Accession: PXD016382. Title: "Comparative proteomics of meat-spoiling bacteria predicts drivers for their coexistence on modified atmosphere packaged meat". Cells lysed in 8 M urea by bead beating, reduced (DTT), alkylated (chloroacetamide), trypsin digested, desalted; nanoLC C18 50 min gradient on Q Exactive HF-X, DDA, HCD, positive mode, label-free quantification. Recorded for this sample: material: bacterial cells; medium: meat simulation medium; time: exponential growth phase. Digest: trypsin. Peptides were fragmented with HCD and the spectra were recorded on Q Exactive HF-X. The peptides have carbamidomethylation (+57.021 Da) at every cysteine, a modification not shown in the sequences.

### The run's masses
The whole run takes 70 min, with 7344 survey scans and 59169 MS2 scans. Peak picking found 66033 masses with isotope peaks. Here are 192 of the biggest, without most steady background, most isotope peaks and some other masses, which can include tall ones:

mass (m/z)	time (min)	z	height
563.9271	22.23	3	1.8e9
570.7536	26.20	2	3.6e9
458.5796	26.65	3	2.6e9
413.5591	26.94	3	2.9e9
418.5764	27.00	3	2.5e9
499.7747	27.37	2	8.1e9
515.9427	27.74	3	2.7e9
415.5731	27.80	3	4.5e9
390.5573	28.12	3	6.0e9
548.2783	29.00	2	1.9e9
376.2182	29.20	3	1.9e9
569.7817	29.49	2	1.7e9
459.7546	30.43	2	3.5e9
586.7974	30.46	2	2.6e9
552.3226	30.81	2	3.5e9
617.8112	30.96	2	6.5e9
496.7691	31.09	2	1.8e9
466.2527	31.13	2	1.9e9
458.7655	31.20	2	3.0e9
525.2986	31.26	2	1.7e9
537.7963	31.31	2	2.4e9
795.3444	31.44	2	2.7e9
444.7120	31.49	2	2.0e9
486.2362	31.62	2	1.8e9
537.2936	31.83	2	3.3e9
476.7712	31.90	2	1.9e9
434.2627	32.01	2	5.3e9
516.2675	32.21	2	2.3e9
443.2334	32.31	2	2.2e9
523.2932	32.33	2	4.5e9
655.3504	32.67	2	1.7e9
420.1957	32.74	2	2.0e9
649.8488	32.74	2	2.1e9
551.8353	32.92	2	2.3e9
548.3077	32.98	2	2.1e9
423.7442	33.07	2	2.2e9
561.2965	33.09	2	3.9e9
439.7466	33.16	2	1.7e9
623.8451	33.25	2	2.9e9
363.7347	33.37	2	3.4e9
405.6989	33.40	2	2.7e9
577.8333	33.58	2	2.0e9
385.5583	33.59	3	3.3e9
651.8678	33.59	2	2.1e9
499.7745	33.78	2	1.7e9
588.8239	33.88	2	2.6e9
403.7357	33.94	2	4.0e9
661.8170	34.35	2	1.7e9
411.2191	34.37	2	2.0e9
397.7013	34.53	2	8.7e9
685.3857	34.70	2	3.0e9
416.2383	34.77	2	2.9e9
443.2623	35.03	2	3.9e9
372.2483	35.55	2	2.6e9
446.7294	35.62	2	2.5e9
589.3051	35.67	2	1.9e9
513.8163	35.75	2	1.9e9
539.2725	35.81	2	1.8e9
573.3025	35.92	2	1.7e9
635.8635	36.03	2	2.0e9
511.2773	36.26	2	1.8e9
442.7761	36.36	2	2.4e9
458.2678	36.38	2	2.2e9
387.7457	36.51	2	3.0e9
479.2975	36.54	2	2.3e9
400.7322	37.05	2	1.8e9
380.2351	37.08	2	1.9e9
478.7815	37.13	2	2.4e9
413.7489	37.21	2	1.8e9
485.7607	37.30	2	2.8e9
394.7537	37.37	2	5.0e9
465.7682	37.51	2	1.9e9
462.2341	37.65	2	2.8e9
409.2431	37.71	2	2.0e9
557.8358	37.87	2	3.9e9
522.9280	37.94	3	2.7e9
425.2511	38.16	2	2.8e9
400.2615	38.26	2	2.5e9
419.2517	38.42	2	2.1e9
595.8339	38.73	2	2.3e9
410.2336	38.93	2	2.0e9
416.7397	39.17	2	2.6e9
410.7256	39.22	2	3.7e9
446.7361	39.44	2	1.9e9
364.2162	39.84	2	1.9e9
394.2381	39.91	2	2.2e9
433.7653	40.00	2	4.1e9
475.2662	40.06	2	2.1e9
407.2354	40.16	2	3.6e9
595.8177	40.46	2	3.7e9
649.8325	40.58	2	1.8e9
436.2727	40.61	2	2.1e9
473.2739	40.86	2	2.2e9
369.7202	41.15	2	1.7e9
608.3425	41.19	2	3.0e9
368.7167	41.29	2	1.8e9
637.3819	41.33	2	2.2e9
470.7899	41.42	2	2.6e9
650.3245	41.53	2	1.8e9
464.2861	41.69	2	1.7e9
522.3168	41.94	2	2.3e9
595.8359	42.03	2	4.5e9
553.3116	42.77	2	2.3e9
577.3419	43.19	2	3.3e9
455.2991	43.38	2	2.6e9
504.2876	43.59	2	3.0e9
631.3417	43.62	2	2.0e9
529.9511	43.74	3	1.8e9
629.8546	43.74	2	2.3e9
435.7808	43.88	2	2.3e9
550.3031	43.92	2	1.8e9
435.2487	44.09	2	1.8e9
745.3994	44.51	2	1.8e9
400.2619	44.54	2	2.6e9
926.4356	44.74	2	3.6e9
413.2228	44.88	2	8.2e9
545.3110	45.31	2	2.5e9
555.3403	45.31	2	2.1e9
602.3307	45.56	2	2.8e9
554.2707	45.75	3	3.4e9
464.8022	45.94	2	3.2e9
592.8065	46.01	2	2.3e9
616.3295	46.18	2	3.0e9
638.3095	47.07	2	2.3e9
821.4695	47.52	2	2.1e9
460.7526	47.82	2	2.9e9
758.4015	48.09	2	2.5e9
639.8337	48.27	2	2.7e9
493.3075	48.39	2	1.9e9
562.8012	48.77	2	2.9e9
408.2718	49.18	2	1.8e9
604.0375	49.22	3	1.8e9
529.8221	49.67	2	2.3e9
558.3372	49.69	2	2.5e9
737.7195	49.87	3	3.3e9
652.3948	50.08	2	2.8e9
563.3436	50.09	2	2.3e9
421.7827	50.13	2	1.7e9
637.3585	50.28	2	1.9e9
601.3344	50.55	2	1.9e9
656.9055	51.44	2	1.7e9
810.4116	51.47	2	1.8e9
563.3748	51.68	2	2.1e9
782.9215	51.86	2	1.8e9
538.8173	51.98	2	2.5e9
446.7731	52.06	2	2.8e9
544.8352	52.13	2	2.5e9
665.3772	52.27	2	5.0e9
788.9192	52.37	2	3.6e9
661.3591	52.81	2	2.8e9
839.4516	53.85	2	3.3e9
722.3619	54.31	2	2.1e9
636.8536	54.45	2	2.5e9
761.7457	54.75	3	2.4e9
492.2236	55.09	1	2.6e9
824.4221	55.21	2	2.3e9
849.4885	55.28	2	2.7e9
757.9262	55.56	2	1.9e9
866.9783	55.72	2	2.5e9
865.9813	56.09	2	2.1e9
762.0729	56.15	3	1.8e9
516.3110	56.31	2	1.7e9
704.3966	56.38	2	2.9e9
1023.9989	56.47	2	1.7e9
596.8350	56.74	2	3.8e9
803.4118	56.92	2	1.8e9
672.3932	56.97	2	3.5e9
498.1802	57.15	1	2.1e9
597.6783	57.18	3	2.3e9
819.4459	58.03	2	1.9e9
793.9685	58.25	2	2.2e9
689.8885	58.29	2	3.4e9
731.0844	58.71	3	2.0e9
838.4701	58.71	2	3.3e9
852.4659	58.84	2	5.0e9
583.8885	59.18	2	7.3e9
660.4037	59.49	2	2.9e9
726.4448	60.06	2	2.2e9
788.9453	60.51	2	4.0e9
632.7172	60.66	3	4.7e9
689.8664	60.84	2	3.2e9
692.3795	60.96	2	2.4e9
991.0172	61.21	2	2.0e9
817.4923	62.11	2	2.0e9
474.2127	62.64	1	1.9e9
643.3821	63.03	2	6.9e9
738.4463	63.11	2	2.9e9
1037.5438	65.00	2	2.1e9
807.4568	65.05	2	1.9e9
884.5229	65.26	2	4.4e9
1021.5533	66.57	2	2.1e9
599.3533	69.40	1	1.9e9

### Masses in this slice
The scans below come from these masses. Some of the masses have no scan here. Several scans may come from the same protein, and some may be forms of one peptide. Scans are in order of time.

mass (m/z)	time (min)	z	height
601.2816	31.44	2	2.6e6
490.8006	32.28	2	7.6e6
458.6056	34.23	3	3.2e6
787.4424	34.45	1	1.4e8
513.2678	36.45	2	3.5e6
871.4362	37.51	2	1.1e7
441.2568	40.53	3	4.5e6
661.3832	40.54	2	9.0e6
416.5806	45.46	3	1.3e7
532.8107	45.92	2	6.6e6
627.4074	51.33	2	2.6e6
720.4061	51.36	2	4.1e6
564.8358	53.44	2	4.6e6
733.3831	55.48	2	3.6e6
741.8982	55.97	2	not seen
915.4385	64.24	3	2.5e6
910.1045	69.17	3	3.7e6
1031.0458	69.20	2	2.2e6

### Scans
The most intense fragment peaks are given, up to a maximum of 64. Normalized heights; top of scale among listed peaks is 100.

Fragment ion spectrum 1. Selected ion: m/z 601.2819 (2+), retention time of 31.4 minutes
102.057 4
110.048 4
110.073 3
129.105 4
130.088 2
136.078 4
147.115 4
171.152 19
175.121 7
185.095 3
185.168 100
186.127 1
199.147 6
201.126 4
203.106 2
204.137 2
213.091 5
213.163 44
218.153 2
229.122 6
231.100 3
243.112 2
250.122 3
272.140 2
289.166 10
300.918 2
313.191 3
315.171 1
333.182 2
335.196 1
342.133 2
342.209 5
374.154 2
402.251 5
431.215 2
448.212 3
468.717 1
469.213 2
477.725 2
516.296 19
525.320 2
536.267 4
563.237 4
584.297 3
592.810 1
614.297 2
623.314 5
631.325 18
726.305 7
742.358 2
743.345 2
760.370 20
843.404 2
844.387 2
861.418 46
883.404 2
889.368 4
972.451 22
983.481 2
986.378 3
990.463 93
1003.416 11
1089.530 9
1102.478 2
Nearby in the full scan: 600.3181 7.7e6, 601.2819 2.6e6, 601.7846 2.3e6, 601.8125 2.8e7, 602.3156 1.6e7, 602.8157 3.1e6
Best candidate: VVNYYDDEGK, 0.90
Peaks accounted for:
102.057 4 imm(E)
110.048 4 none
110.073 3 none
129.105 4 y1-H2O
130.088 2 y1-NH3
136.078 4 imm(Y)
147.115 4 y1
171.152 19 a2
175.121 7 none
185.095 3 none
185.168 100 none
186.127 1 y2-H2O
199.147 6 b2
201.126 4 none
203.106 2 none
204.137 2 y2
213.091 5 none
213.163 44 none
218.153 2 none
229.122 6 none
231.100 3 none
243.112 2 none
250.122 3 none
272.140 2 none
289.166 10 none
300.918 2 none
313.191 3 b3
315.171 1 y3-H2O
333.182 2 y3
335.196 1 none
342.133 2 none
342.209 5 none
374.154 2 none
402.251 5 none
431.215 2 none
448.212 3 y4
468.717 1 none
469.213 2 none
477.725 2 none
516.296 19 none
525.320 2 none
536.267 4 none
563.237 4 y5
584.297 3 none
592.810 1 none
614.297 2 none
623.314 5 none
631.325 18 none
726.305 7 y6
742.358 2 none
743.345 2 none
760.370 20 none
843.404 2 none
844.387 2 none
861.418 46 none
883.404 2 none
889.368 4 y7
972.451 22 none
983.481 2 none
986.378 3 none
990.463 93 none
1003.416 11 y8
1089.530 9 none
1102.478 2 y9

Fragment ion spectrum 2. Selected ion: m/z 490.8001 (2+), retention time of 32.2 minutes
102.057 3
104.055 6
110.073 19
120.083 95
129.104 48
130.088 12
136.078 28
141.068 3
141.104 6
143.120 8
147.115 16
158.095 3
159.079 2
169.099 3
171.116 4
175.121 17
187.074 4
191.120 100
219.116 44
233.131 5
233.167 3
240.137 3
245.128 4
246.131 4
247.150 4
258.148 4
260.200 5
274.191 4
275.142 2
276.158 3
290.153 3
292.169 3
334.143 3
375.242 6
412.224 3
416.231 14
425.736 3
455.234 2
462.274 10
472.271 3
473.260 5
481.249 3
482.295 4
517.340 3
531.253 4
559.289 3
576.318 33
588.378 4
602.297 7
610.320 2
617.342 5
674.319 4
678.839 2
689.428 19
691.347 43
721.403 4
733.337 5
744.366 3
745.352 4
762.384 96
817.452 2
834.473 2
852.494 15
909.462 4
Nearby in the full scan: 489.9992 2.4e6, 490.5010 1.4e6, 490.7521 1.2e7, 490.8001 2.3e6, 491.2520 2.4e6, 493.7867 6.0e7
Best candidate: KYTAGSILK, 0.90
Peaks accounted for:
102.057 3 none
104.055 6 none
110.073 19 none
120.083 95 none
129.104 48 y1-H2O
130.088 12 y1-NH3
136.078 28 imm(Y)
141.068 3 none
141.104 6 none
143.120 8 none
147.115 16 y1
158.095 3 none
159.079 2 none
169.099 3 none
171.116 4 none
175.121 17 none
187.074 4 none
191.120 100 none
219.116 44 none
233.131 5 none
233.167 3 none
240.137 3 none
245.128 4 none
246.131 4 none
247.150 4 none
258.148 4 none
260.200 5 y2
274.191 4 none
275.142 2 b2-NH3
276.158 3 none
290.153 3 none
292.169 3 b2
334.143 3 none
375.242 6 none
412.224 3 none
416.231 14 none
425.736 3 none
455.234 2 none
462.274 10 none
472.271 3 none
473.260 5 none
481.249 3 none
482.295 4 none
517.340 3 y5
531.253 4 none
559.289 3 none
576.318 33 none
588.378 4 y6
602.297 7 none
610.320 2 none
617.342 5 none
674.319 4 none
678.839 2 none
689.428 19 y7
691.347 43 none
721.403 4 b7
733.337 5 none
744.366 3 none
745.352 4 none
762.384 96 none
817.452 2 b8-NH3
834.473 2 b8
852.494 15 y8
909.462 4 none

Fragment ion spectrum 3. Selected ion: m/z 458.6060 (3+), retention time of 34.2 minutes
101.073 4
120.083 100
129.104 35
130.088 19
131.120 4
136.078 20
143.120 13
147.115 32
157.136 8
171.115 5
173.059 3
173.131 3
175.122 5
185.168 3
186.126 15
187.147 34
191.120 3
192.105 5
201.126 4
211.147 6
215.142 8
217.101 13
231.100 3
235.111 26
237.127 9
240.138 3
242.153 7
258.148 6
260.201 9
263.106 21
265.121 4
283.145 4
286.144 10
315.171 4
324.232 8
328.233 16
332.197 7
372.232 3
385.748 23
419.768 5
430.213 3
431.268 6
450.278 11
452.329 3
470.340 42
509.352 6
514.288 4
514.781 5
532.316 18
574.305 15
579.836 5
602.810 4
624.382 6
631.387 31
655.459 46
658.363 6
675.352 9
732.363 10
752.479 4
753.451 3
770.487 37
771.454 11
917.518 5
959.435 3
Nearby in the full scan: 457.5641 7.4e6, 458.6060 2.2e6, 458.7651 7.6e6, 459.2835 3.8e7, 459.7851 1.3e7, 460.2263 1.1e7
Best candidate: not identified

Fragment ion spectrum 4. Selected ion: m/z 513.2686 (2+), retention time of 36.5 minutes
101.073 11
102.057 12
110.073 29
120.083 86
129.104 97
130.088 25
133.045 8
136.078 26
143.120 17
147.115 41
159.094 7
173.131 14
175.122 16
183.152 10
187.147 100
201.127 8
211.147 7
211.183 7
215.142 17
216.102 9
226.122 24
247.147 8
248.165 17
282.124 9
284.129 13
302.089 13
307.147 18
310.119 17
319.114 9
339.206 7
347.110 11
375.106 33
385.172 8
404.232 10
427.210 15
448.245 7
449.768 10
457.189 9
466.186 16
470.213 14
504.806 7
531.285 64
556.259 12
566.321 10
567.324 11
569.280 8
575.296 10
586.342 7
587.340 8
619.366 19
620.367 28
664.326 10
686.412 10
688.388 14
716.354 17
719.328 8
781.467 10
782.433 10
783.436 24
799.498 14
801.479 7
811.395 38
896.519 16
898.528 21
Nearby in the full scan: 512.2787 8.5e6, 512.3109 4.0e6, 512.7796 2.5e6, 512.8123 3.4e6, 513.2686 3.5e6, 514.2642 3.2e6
Best candidate: TIFTDTEAK, 0.98
Peaks accounted for:
101.073 11 none
102.057 12 imm(E)
110.073 29 none
120.083 86 imm(F)
129.104 97 y1-H2O
130.088 25 y1-NH3
133.045 8 none
136.078 26 none
143.120 17 none
147.115 41 y1
159.094 7 none
173.131 14 none
175.122 16 none
183.152 10 none
187.147 100 a2
201.127 8 y2-NH3
211.147 7 none
211.183 7 none
215.142 17 b2
216.102 9 none
226.122 24 none
247.147 8 none
248.165 17 none
282.124 9 none
284.129 13 none
302.089 13 none
307.147 18 none
310.119 17 none
319.114 9 none
339.206 7 none
347.110 11 none
375.106 33 none
385.172 8 none
404.232 10 none
427.210 15 none
448.245 7 y4
449.768 10 none
457.189 9 none
466.186 16 none
470.213 14 none
504.806 7 none
531.285 64 none
556.259 12 none
566.321 10 none
567.324 11 none
569.280 8 none
575.296 10 none
586.342 7 none
587.340 8 none
619.366 19 none
620.367 28 none
664.326 10 y6
686.412 10 none
688.388 14 none
716.354 17 none
719.328 8 none
781.467 10 none
782.433 10 none
783.436 24 none
799.498 14 none
801.479 7 none
811.395 38 y7
896.519 16 none
898.528 21 none

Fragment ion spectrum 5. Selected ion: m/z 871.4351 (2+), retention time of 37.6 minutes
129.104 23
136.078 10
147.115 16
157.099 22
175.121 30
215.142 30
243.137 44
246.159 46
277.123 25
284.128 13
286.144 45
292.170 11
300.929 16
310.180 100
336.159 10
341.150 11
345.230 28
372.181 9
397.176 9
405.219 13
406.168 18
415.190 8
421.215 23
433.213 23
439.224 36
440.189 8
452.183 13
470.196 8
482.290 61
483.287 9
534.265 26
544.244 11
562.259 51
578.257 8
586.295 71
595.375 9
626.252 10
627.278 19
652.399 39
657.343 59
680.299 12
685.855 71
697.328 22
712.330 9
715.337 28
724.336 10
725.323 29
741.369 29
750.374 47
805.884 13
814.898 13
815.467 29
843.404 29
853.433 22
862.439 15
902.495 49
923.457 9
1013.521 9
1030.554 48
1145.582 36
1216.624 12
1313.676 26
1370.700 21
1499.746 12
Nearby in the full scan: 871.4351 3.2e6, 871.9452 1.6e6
Best candidate: IEEGPADQSYGIHVAR, 0.90
Peaks accounted for:
129.104 23 none
136.078 10 imm(Y)
147.115 16 none
157.099 22 none
175.121 30 y1
215.142 30 a2
243.137 44 b2
246.159 46 y2
277.123 25 none
284.128 13 int(EGP)
286.144 45 none
292.170 11 none
300.929 16 none
310.180 100 none
336.159 10 none
341.150 11 int(GPAD)
345.230 28 y3
372.181 9 b3
397.176 9 none
405.219 13 none
406.168 18 none
415.190 8 none
421.215 23 int(SYGI)
433.213 23 none
439.224 36 none
440.189 8 none
452.183 13 none
470.196 8 none
482.290 61 y4
483.287 9 none
534.265 26 none
544.244 11 none
562.259 51 none
578.257 8 none
586.295 71 none
595.375 9 y5
626.252 10 none
627.278 19 none
652.399 39 y6
657.343 59 y12++
680.299 12 none
685.855 71 y13++
697.328 22 none
712.330 9 b7
715.337 28 none
724.336 10 none
725.323 29 none
741.369 29 y14-H2O++
750.374 47 y14++
805.884 13 none
814.898 13 y15++
815.467 29 y7
843.404 29 none
853.433 22 none
862.439 15 parent-H2O++
902.495 49 y8
923.457 9 none
1013.521 9 y9-NH3
1030.554 48 y9
1145.582 36 y10
1216.624 12 y11
1313.676 26 y12
1370.700 21 y13
1499.746 12 y14

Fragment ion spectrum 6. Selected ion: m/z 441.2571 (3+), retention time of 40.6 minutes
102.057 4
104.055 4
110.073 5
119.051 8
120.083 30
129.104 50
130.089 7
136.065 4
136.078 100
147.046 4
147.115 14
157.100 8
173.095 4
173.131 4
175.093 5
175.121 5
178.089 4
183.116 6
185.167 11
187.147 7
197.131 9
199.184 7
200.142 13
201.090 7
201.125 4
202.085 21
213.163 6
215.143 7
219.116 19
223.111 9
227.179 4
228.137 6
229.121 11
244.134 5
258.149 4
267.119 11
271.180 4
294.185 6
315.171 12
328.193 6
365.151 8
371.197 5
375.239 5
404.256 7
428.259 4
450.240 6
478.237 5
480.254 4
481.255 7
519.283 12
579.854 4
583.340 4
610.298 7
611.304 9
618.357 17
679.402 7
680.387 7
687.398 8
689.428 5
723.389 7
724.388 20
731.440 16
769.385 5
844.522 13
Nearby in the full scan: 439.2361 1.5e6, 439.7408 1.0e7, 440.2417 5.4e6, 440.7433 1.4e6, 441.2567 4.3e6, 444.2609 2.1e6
Best candidate: YSNILLVDKEK, 0.99
Peaks accounted for:
102.057 4 imm(E)
104.055 4 none
110.073 5 none
119.051 8 none
120.083 30 none
129.104 50 y1-H2O
130.089 7 y1-NH3
136.065 4 none
136.078 100 imm(Y)
147.046 4 none
147.115 14 y1
157.100 8 none
173.095 4 none
173.131 4 none
175.093 5 none
175.121 5 none
178.089 4 none
183.116 6 none
185.167 11 none
187.147 7 none
197.131 9 none
199.184 7 none
200.142 13 none
201.090 7 none
201.125 4 none
202.085 21 none
213.163 6 none
215.143 7 none
219.116 19 none
223.111 9 a2
227.179 4 none
228.137 6 none
229.121 11 none
244.134 5 none
258.149 4 y2-H2O
267.119 11 none
271.180 4 none
294.185 6 none
315.171 12 int(SNI)
328.193 6 int(LVD)
365.151 8 b3
371.197 5 none
375.239 5 none
404.256 7 y3
428.259 4 int(SNIL)
450.240 6 a4
478.237 5 b4
480.254 4 none
481.255 7 none
519.283 12 y4
579.854 4 y10++
583.340 4 none
610.298 7 none
611.304 9 none
618.357 17 y5
679.402 7 none
680.387 7 none
687.398 8 none
689.428 5 none
723.389 7 none
724.388 20 none
731.440 16 y6
769.385 5 none
844.522 13 y7

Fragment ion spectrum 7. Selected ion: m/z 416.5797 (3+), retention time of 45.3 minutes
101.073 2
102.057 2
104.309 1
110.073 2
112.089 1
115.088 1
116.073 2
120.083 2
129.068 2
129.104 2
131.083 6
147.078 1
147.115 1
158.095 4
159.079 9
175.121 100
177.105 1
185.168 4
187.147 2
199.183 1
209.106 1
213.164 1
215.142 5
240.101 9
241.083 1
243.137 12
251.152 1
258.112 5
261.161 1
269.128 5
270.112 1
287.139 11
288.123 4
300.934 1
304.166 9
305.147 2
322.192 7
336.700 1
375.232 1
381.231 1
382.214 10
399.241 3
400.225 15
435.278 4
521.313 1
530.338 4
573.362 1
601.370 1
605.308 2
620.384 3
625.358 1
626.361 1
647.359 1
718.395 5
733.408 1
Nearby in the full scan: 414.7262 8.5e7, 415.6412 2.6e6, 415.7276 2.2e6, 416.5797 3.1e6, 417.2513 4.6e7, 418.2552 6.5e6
Best candidate: LAHLPDALIER, 0.99
Peaks accounted for:
101.073 2 none
102.057 2 imm(E)
104.309 1 none
110.073 2 imm(H)
112.089 1 imm(R-NH3)
115.088 1 none
116.073 2 none
120.083 2 none
129.068 2 none
129.104 2 none
131.083 6 none
147.078 1 none
147.115 1 none
158.095 4 y1-NH3
159.079 9 none
175.121 100 y1
177.105 1 none
185.168 4 none
187.147 2 none
199.183 1 none
209.106 1 int(AH)
213.164 1 none
215.142 5 int(IE-CO)
240.101 9 none
241.083 1 none
243.137 12 int(IE)
251.152 1 int(HL)
258.112 5 none
261.161 1 none
269.128 5 none
270.112 1 none
287.139 11 y2-NH3
288.123 4 none
300.934 1 none
304.166 9 y2
305.147 2 none
322.192 7 b3
336.700 1 none
375.232 1 none
381.231 1 none
382.214 10 none
399.241 3 y3-H2O
400.225 15 y3-NH3
435.278 4 b4
521.313 1 none
530.338 4 y4
573.362 1 none
601.370 1 y5
605.308 2 none
620.384 3 none
625.358 1 none
626.361 1 none
647.359 1 b6
718.395 5 b7
733.408 1 none

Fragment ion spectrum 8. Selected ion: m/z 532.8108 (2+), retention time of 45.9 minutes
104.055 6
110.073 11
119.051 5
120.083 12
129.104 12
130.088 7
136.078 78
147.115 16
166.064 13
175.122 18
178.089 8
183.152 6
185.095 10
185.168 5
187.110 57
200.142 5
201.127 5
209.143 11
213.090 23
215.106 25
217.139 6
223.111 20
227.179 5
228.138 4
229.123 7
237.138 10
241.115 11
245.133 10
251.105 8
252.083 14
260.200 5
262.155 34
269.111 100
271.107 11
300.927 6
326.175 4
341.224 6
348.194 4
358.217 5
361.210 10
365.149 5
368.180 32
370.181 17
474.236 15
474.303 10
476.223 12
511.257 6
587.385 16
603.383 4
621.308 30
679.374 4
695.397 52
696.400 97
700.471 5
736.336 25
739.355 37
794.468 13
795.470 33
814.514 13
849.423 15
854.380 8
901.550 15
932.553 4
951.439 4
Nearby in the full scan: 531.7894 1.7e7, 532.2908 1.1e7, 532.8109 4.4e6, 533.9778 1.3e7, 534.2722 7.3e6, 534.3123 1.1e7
Compared with scan 6, the neutral mass is about 257.14 Da lighter. The peaks in common include scan 6's b3 and y1. Moved by the same mass: scan 6's y5 to 361.210 (y3 here), y6 to 474.303 (y4 here), y7 to 587.385 (y5 here).
Best candidate: YSNILLVDK, 0.99
Peaks accounted for:
104.055 6 none
110.073 11 none
119.051 5 none
120.083 12 none
129.104 12 y1-H2O
130.088 7 y1-NH3
136.078 78 imm(Y)
147.115 16 y1
166.064 13 none
175.122 18 none
178.089 8 none
183.152 6 none
185.095 10 none
185.168 5 none
187.110 57 none
200.142 5 none
201.127 5 none
209.143 11 none
213.090 23 none
215.106 25 none
217.139 6 none
223.111 20 a2
227.179 5 none
228.138 4 none
229.123 7 none
237.138 10 none
241.115 11 none
245.133 10 none
251.105 8 b2
252.083 14 none
260.200 5 none
262.155 34 none
269.111 100 none
271.107 11 none
300.927 6 none
326.175 4 none
341.224 6 none
348.194 4 none
358.217 5 none
361.210 10 y3
365.149 5 b3
368.180 32 none
370.181 17 none
474.236 15 none
474.303 10 y4
476.223 12 none
511.257 6 none
587.385 16 y5
603.383 4 none
621.308 30 none
679.374 4 none
695.397 52 none
696.400 97 none
700.471 5 y6
736.336 25 none
739.355 37 none
794.468 13 none
795.470 33 none
814.514 13 y7
849.423 15 none
854.380 8 none
901.550 15 y8
932.553 4 none
951.439 4 none
Probable second peptide in the scan: DVIDFPDSR (2+), giving y1 at 175.122, b2 at 215.106, y2 at 262.155, y4 at 474.236, y5 at 621.308, y6 at 736.336, y7 at 849.423

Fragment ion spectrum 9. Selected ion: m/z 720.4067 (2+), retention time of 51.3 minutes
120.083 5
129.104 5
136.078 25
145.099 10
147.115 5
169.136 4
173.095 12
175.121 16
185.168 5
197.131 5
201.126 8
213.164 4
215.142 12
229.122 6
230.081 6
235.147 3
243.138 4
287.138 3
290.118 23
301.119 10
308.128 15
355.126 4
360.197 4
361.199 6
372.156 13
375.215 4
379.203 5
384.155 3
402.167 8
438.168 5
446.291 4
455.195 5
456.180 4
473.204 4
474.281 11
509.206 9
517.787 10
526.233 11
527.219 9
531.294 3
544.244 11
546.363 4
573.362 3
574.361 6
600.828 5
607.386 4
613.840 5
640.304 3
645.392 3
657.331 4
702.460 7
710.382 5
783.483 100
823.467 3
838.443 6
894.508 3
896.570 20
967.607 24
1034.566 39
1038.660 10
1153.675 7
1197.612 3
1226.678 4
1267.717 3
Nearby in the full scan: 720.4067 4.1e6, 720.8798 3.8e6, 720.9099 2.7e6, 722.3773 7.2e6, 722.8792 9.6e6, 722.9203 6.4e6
Best candidate: TANDAAIPVIAIDR, 0.99
Peaks accounted for:
120.083 5 none
129.104 5 none
136.078 25 none
145.099 10 a2
147.115 5 none
169.136 4 int(PV-CO)
173.095 12 b2
175.121 16 y1
185.168 5 int(VI-CO)
197.131 5 int(PV)
201.126 8 int(ID-CO)
213.164 4 int(VI)
215.142 12 none
229.122 6 int(ID)
230.081 6 int(ND)
235.147 3 none
243.138 4 none
287.138 3 b3
290.118 23 none
301.119 10 int(AND)
308.128 15 none
355.126 4 none
360.197 4 none
361.199 6 none
372.156 13 int(ANDA)
375.215 4 none
379.203 5 none
384.155 3 b4-H2O
402.167 8 b4
438.168 5 none
446.291 4 none
455.195 5 b5-H2O
456.180 4 b5-NH3
473.204 4 b5
474.281 11 none
509.206 9 none
517.787 10 none
526.233 11 b6-H2O
527.219 9 b6-NH3
531.294 3 none
544.244 11 b6
546.363 4 none
573.362 3 none
574.361 6 none
600.828 5 none
607.386 4 none
613.840 5 none
640.304 3 b7-NH3
645.392 3 none
657.331 4 b7
702.460 7 none
710.382 5 none
783.483 100 y7
823.467 3 none
838.443 6 none
894.508 3 none
896.570 20 y8
967.607 24 y9
1034.566 39 none
1038.660 10 none
1153.675 7 y11
1197.612 3 none
1226.678 4 none
1267.717 3 y12

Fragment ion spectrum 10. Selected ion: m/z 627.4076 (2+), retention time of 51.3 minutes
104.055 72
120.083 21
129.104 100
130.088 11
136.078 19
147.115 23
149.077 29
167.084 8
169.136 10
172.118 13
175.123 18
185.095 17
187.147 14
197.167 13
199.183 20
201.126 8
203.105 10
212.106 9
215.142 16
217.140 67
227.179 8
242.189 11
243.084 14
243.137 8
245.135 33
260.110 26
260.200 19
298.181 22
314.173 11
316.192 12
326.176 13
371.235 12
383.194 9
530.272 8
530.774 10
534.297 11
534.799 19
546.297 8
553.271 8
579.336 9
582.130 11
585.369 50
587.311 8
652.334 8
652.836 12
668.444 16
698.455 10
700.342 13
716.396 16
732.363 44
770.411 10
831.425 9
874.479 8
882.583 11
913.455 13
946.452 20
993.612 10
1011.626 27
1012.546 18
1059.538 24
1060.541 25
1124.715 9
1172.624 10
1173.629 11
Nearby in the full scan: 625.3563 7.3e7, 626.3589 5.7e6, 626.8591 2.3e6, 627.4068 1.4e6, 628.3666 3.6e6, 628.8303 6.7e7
Best candidate: KIEALIPVELK as its M+1 isotope, 0.99
Peaks accounted for:
104.055 72 none
120.083 21 none
129.104 100 y1-H2O
130.088 11 y1-NH3
136.078 19 none
147.115 23 y1
149.077 29 none
167.084 8 none
169.136 10 none
172.118 13 none
175.123 18 none
185.095 17 none
187.147 14 none
197.167 13 none
199.183 20 none
201.126 8 none
203.105 10 none
212.106 9 none
215.142 16 none
217.140 67 none
227.179 8 none
242.189 11 b2
243.084 14 none
243.137 8 none
245.135 33 none
260.110 26 none
260.200 19 y2
298.181 22 none
314.173 11 none
316.192 12 none
326.176 13 none
371.235 12 b3
383.194 9 none
530.272 8 none
530.774 10 none
534.297 11 none
534.799 19 none
546.297 8 none
553.271 8 none
579.336 9 none
582.130 11 none
585.369 50 y5
587.311 8 none
652.334 8 none
652.836 12 none
668.444 16 b6
698.455 10 y6
700.342 13 none
716.396 16 none
732.363 44 none
770.411 10 none
831.425 9 none
874.479 8 none
882.583 11 y8
913.455 13 none
946.452 20 none
993.612 10 b9
1011.626 27 y9
1012.546 18 none
1059.538 24 none
1060.541 25 none
1124.715 9 y10
1172.624 10 none
1173.629 11 none

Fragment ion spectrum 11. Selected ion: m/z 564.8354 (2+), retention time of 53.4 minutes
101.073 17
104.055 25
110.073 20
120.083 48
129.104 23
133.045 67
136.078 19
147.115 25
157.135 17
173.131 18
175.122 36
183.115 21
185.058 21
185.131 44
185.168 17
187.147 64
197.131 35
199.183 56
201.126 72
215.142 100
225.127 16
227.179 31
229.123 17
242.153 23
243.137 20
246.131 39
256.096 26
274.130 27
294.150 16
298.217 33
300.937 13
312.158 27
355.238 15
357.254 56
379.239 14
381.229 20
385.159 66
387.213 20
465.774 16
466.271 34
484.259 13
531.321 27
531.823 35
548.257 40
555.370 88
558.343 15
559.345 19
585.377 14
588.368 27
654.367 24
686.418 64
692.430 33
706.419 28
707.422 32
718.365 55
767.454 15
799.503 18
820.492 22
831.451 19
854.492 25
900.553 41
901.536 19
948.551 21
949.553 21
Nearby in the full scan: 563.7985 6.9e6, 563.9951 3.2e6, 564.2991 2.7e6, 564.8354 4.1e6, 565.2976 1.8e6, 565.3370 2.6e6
Best candidate: EVTITLDPLK, 0.99
Peaks accounted for:
101.073 17 none
104.055 25 none
110.073 20 none
120.083 48 none
129.104 23 y1-H2O
133.045 67 none
136.078 19 none
147.115 25 y1
157.135 17 none
173.131 18 none
175.122 36 none
183.115 21 none
185.058 21 none
185.131 44 none
185.168 17 none
187.147 64 none
197.131 35 none
199.183 56 none
201.126 72 a2
215.142 100 none
225.127 16 none
227.179 31 none
229.123 17 b2
242.153 23 none
243.137 20 none
246.131 39 none
256.096 26 none
274.130 27 none
294.150 16 none
298.217 33 none
300.937 13 none
312.158 27 b3-H2O
355.238 15 none
357.254 56 y3
379.239 14 none
381.229 20 none
385.159 66 none
387.213 20 none
465.774 16 none
466.271 34 none
484.259 13 none
531.321 27 none
531.823 35 none
548.257 40 none
555.370 88 none
558.343 15 none
559.345 19 none
585.377 14 none
588.368 27 none
654.367 24 none
686.418 64 y6
692.430 33 none
706.419 28 none
707.422 32 none
718.365 55 none
767.454 15 none
799.503 18 y7
820.492 22 none
831.451 19 none
854.492 25 none
900.553 41 y8
901.536 19 none
948.551 21 none
949.553 21 none
Probable second peptide in the scan: ELCLLIQQHPGLLR (3+), giving y1 at 175.122, b2 at 243.137, y5 at 555.370, y6 at 692.430, y7 at 820.492, y8 at 948.551

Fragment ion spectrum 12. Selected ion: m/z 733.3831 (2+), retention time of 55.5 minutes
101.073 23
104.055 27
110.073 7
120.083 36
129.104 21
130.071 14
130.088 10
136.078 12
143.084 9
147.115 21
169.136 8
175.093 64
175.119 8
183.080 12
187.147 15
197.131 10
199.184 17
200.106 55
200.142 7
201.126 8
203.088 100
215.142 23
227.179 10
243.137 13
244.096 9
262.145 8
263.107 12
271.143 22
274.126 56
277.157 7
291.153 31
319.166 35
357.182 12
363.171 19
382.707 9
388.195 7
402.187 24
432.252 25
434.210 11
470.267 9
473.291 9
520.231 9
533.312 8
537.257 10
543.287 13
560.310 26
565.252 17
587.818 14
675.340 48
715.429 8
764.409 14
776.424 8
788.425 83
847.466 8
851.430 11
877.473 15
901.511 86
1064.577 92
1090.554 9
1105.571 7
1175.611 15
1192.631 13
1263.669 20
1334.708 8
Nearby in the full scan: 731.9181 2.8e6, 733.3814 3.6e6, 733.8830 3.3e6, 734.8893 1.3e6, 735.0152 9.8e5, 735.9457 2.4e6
Best candidate: MAAQYILDQLGDK, 0.99
Peaks accounted for:
101.073 23 imm(Q)
104.055 27 imm(M)
110.073 7 none
120.083 36 none
129.104 21 y1-H2O
130.071 14 none
130.088 10 y1-NH3
136.078 12 imm(Y)
143.084 9 int(AA)
147.115 21 y1
169.136 8 none
175.093 64 a2
175.119 8 none
183.080 12 none
187.147 15 none
197.131 10 none
199.184 17 int(IL-CO)
200.106 55 int(AQ)
200.142 7 none
201.126 8 none
203.088 100 b2
215.142 23 none
227.179 10 int(IL)
243.137 13 none
244.096 9 int(DQ)
262.145 8 y2
263.107 12 none
271.143 22 int(AAQ)
274.126 56 b3
277.157 7 int(YI)
291.153 31 none
319.166 35 y3
357.182 12 int(LDQ)
363.171 19 int(AQY)
382.707 9 none
388.195 7 none
402.187 24 b4
432.252 25 y4
434.210 11 int(AAQY)
470.267 9 int(ILDQ)
473.291 9 none
520.231 9 none
533.312 8 none
537.257 10 a5
543.287 13 y5-NH3
560.310 26 y5
565.252 17 b5
587.818 14 y10-H2O++
675.340 48 y6
715.429 8 none
764.409 14 none
776.424 8 none
788.425 83 y7
847.466 8 none
851.430 11 none
877.473 15 none
901.511 86 y8
1064.577 92 y9
1090.554 9 none
1105.571 7 none
1175.611 15 y10-NH3
1192.631 13 y10
1263.669 20 y11
1334.708 8 y12

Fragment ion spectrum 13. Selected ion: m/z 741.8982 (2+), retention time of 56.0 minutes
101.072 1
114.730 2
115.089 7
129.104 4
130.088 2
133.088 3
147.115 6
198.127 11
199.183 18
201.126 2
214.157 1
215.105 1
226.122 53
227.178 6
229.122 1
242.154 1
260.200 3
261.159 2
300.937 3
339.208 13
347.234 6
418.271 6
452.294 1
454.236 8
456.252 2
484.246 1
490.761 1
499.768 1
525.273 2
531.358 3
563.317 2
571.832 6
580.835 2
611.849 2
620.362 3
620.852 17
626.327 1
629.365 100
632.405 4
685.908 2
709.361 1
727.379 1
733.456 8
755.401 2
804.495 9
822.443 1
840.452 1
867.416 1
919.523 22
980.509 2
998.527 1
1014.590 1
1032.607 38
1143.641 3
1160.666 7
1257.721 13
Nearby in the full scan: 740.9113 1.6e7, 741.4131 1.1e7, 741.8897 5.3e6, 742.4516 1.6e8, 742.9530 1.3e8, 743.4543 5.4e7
Best candidate: DIEHMLQLEINK, 0.90
Peaks accounted for:
101.072 1 imm(Q)
114.730 2 none
115.089 7 none
129.104 4 y1-H2O
130.088 2 y1-NH3
133.088 3 none
147.115 6 y1
198.127 11 none
199.183 18 none
201.126 2 a2
214.157 1 none
215.105 1 none
226.122 53 none
227.178 6 none
229.122 1 b2
242.154 1 none
260.200 3 none
261.159 2 y2
300.937 3 none
339.208 13 none
347.234 6 none
418.271 6 none
452.294 1 none
454.236 8 none
456.252 2 none
484.246 1 none
490.761 1 none
499.768 1 none
525.273 2 none
531.358 3 none
563.317 2 y9++
571.832 6 none
580.835 2 none
611.849 2 none
620.362 3 none
620.852 17 none
626.327 1 none
629.365 100 none
632.405 4 none
685.908 2 none
709.361 1 none
727.379 1 none
733.456 8 none
755.401 2 none
804.495 9 none
822.443 1 none
840.452 1 none
867.416 1 b7
919.523 22 none
980.509 2 b8
998.527 1 none
1014.590 1 none
1032.607 38 none
1143.641 3 none
1160.666 7 none
1257.721 13 none
Probable second peptide in the scan: LLPQLDATTIASIK (2+), giving b2 at 227.178, y2 at 260.200, y3 at 347.234, y4 at 418.271, b4 at 452.294, y5 at 531.358, y6 at 632.405, y7 at 733.456, y8 at 804.495, y9 at 919.523, y10 at 1032.607, y11 at 1160.666, y12 at 1257.721

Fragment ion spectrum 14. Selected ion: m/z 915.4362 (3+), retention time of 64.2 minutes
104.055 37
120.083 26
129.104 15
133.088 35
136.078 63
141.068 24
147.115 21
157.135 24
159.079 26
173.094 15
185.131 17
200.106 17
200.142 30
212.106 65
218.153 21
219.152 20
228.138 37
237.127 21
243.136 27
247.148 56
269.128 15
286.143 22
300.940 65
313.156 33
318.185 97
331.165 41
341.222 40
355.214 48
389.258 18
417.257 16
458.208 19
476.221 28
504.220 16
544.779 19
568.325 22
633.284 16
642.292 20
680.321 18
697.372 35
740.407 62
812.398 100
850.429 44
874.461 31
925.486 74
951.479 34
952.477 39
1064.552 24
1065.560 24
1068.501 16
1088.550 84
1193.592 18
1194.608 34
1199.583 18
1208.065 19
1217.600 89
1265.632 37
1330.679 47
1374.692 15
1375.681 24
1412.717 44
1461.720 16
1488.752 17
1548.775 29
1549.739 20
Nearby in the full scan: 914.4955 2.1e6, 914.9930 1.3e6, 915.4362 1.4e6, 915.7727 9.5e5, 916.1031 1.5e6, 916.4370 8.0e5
Best candidate: GTATYDGM[Oxidation]ALAQSMIEYIDENVHAK, 0.99
Peaks accounted for:
104.055 37 imm(M)
120.083 26 none
129.104 15 y1-H2O
133.088 35 none
136.078 63 imm(Y)
141.068 24 b2-H2O
147.115 21 y1
157.135 24 int(AL-CO)
159.079 26 b2
173.094 15 int(TA)
185.131 17 int(AL)
200.106 17 int(AQ)
200.142 30 y2-H2O
212.106 65 b3-H2O
218.153 21 y2
219.152 20 none
228.138 37 none
237.127 21 none
243.136 27 int(IE)
247.148 56 none
269.128 15 none
286.143 22 none
300.940 65 none
313.156 33 b4-H2O
318.185 97 none
331.165 41 b4
341.222 40 none
355.214 48 y3
389.258 18 none
417.257 16 none
458.208 19 none
476.221 28 b5-H2O
504.220 16 none
544.779 19 y9++
568.325 22 y5
633.284 16 none
642.292 20 none
680.321 18 none
697.372 35 y6
740.407 62 none
812.398 100 y7
850.429 44 none
874.461 31 none
925.486 74 y8
951.479 34 none
952.477 39 none
1064.552 24 none
1065.560 24 none
1068.501 16 none
1088.550 84 y9
1193.592 18 none
1194.608 34 none
1199.583 18 y10-H2O
1208.065 19 none
1217.600 89 y10
1265.632 37 none
1330.679 47 y11
1374.692 15 none
1375.681 24 none
1412.717 44 none
1461.720 16 y12
1488.752 17 none
1548.775 29 none
1549.739 20 none
Probable second peptide in the scan: VFAVFAELTGIDTDTTK (2+), giving b2 at 247.148, b3 at 318.185, b4 at 417.257, y6 at 680.321, y8 at 850.429, y9 at 951.479

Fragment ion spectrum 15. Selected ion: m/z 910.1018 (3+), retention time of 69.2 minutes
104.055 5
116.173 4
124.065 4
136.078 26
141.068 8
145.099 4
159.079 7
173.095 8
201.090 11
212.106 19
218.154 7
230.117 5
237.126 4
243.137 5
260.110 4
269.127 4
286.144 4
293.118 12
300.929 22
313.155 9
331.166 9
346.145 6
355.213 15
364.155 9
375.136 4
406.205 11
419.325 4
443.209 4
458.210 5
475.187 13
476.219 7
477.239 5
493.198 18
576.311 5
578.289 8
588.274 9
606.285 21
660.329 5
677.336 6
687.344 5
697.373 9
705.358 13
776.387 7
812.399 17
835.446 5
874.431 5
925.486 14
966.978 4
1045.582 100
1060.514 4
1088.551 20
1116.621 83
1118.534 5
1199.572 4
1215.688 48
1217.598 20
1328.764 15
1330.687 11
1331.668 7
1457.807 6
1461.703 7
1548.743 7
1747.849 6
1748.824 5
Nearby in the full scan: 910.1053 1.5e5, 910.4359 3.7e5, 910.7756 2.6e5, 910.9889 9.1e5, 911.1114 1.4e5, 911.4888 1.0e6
Against scan 14, this peptide measures about 16.00 Da lighter. The peaks in common include that scan's y2, y3, y6, y7, y8, y9, y10 and y11.
Best candidate: GTATYDGMALAQSMIEYIDENVHAK, 0.99
Peaks accounted for:
104.055 5 imm(M)
116.173 4 none
124.065 4 none
136.078 26 imm(Y)
141.068 8 b2-H2O
145.099 4 none
159.079 7 b2
173.095 8 none
201.090 11 none
212.106 19 b3-H2O
218.154 7 y2
230.117 5 b3
237.126 4 none
243.137 5 none
260.110 4 int(GMA)
269.127 4 none
286.144 4 none
293.118 12 none
300.929 22 none
313.155 9 b4-H2O
331.166 9 b4
346.145 6 none
355.213 15 y3
364.155 9 none
375.136 4 int(DGMA)
406.205 11 int(IEY)
419.325 4 none
443.209 4 none
458.210 5 none
475.187 13 none
476.219 7 b5-H2O
477.239 5 none
493.198 18 none
576.311 5 none
578.289 8 none
588.274 9 none
606.285 21 none
660.329 5 none
677.336 6 none
687.344 5 none
697.373 9 y6
705.358 13 none
776.387 7 none
812.399 17 y7
835.446 5 none
874.431 5 y15++
925.486 14 y8
966.978 4 none
1045.582 100 none
1060.514 4 y19++
1088.551 20 y9
1116.621 83 none
1118.534 5 none
1199.572 4 y21++
1215.688 48 none
1217.598 20 y10
1328.764 15 none
1330.687 11 y11
1331.668 7 none
1457.807 6 none
1461.703 7 none
1548.743 7 y13
1747.849 6 y15
1748.824 5 none

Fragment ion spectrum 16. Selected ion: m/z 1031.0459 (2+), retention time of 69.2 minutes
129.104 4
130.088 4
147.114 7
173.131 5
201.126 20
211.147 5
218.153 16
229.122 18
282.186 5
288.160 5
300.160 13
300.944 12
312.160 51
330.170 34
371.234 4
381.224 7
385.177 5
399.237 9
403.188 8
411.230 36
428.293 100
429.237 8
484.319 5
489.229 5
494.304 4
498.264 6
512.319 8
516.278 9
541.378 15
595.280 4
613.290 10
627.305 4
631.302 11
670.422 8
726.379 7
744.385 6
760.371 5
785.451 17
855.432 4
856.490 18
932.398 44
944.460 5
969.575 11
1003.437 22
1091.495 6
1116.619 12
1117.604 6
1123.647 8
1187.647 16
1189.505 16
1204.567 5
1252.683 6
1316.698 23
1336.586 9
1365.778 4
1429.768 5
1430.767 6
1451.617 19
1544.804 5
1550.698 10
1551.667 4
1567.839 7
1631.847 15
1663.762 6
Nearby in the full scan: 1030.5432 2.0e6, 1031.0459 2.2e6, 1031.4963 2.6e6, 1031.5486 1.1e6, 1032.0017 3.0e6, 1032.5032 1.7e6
Best candidate: DLTVSDIEAM[Oxidation]LADELPLAK as its M+1 isotope, 0.99
Peaks accounted for:
129.104 4 y1-H2O
130.088 4 y1-NH3
147.114 7 y1
173.131 5 none
201.126 20 a2
211.147 5 int(LP)
218.153 16 y2
229.122 18 b2
282.186 5 int(PLA)
288.160 5 int(TVS)
300.160 13 int(LAD)
300.944 12 none
312.160 51 b3-H2O
330.170 34 b3
371.234 4 none
381.224 7 none
385.177 5 none
399.237 9 none
403.188 8 int(TVSD)
411.230 36 b4-H2O
428.293 100 y4
429.237 8 b4
484.319 5 none
489.229 5 none
494.304 4 none
498.264 6 b5-H2O
512.319 8 none
516.278 9 b5
541.378 15 y5
595.280 4 none
613.290 10 b6-H2O
627.305 4 none
631.302 11 b6
670.422 8 y6
726.379 7 b7-H2O
744.385 6 b7
760.371 5 none
785.451 17 y7
855.432 4 b8-H2O
856.490 18 y8
932.398 44 none
944.460 5 b9
969.575 11 y9
1003.437 22 none
1091.495 6 b10
1116.619 12 y10
1117.604 6 none
1123.647 8 y11-CH4SO
1187.647 16 y11
1189.505 16 none
1204.567 5 none
1252.683 6 none
1316.698 23 y12
1336.586 9 none
1365.778 4 y13-CH4SO
1429.768 5 y13
1430.767 6 y13 iso1
1451.617 19 none
1544.804 5 y14
1550.698 10 none
1551.667 4 none
1567.839 7 y15-CH4SO
1631.847 15 y15
1663.762 6 none

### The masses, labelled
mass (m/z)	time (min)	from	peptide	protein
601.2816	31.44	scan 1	VVNYYDDEGK	fbnA
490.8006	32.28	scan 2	KYTAGSILK	Mannosyl-glycoprotein endo-beta-N-acetylglucosamidase-like domain-containing protein (A0A291C1A9)
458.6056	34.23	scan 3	unassigned	-
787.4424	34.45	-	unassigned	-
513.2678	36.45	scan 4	TIFTDTEAK	DUF5068 domain-containing protein (A0A291BX06)
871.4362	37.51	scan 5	IEEGPADQSYGIHVAR	mutS
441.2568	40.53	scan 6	YSNILLVDKEK	fbnA
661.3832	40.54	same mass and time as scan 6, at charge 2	YSNILLVDKEK	fbnA
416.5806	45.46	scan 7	LAHLPDALIER	mutS
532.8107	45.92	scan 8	YSNILLVDK	fbnA
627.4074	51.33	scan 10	KIEALIPVELK as its M+1 isotope	D-ribose ABC transporter substrate-binding protein (A0A1D2LGT4)
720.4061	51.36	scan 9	TANDAAIPVIAIDR	D-ribose ABC transporter substrate-binding protein (A0A1D2LGT4)
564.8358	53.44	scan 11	EVTITLDPLK	fbnA
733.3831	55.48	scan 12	MAAQYILDQLGDK	D-ribose ABC transporter substrate-binding protein (A0A1D2LGT4)
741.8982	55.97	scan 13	DIEHMLQLEINK	fbnA
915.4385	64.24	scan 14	GTATYDGM[Oxidation]ALAQSMIEYIDENVHAK	mutS
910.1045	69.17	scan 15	GTATYDGMALAQSMIEYIDENVHAK	mutS
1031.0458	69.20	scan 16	DLTVSDIEAM[Oxidation]LADELPLAK as its M+1 isotope	fbnA

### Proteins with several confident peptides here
- Scans 1, 6, 8, 11, 13 and 16: 6 peptides of Rqc2 homolog RqcH (fbnA, A0A1D2KVW8). These scans cover residues 126-136, 176-194, 290-301 and 345-364 of its 567 residues.
- Scans 5, 7, 14 and 15: 3 peptides of DNA mismatch repair protein MutS (mutS, A0A1D2LYB1). These scans cover residues 690-714 and 754-780 of its 882 residues.
- Scans 9, 10 and 12: 3 peptides of D-ribose ABC transporter substrate-binding protein (CNY62_01860, A0A1D2LGT4). These scans cover residues 112-125, 146-158 and 289-299 of its 305 residues.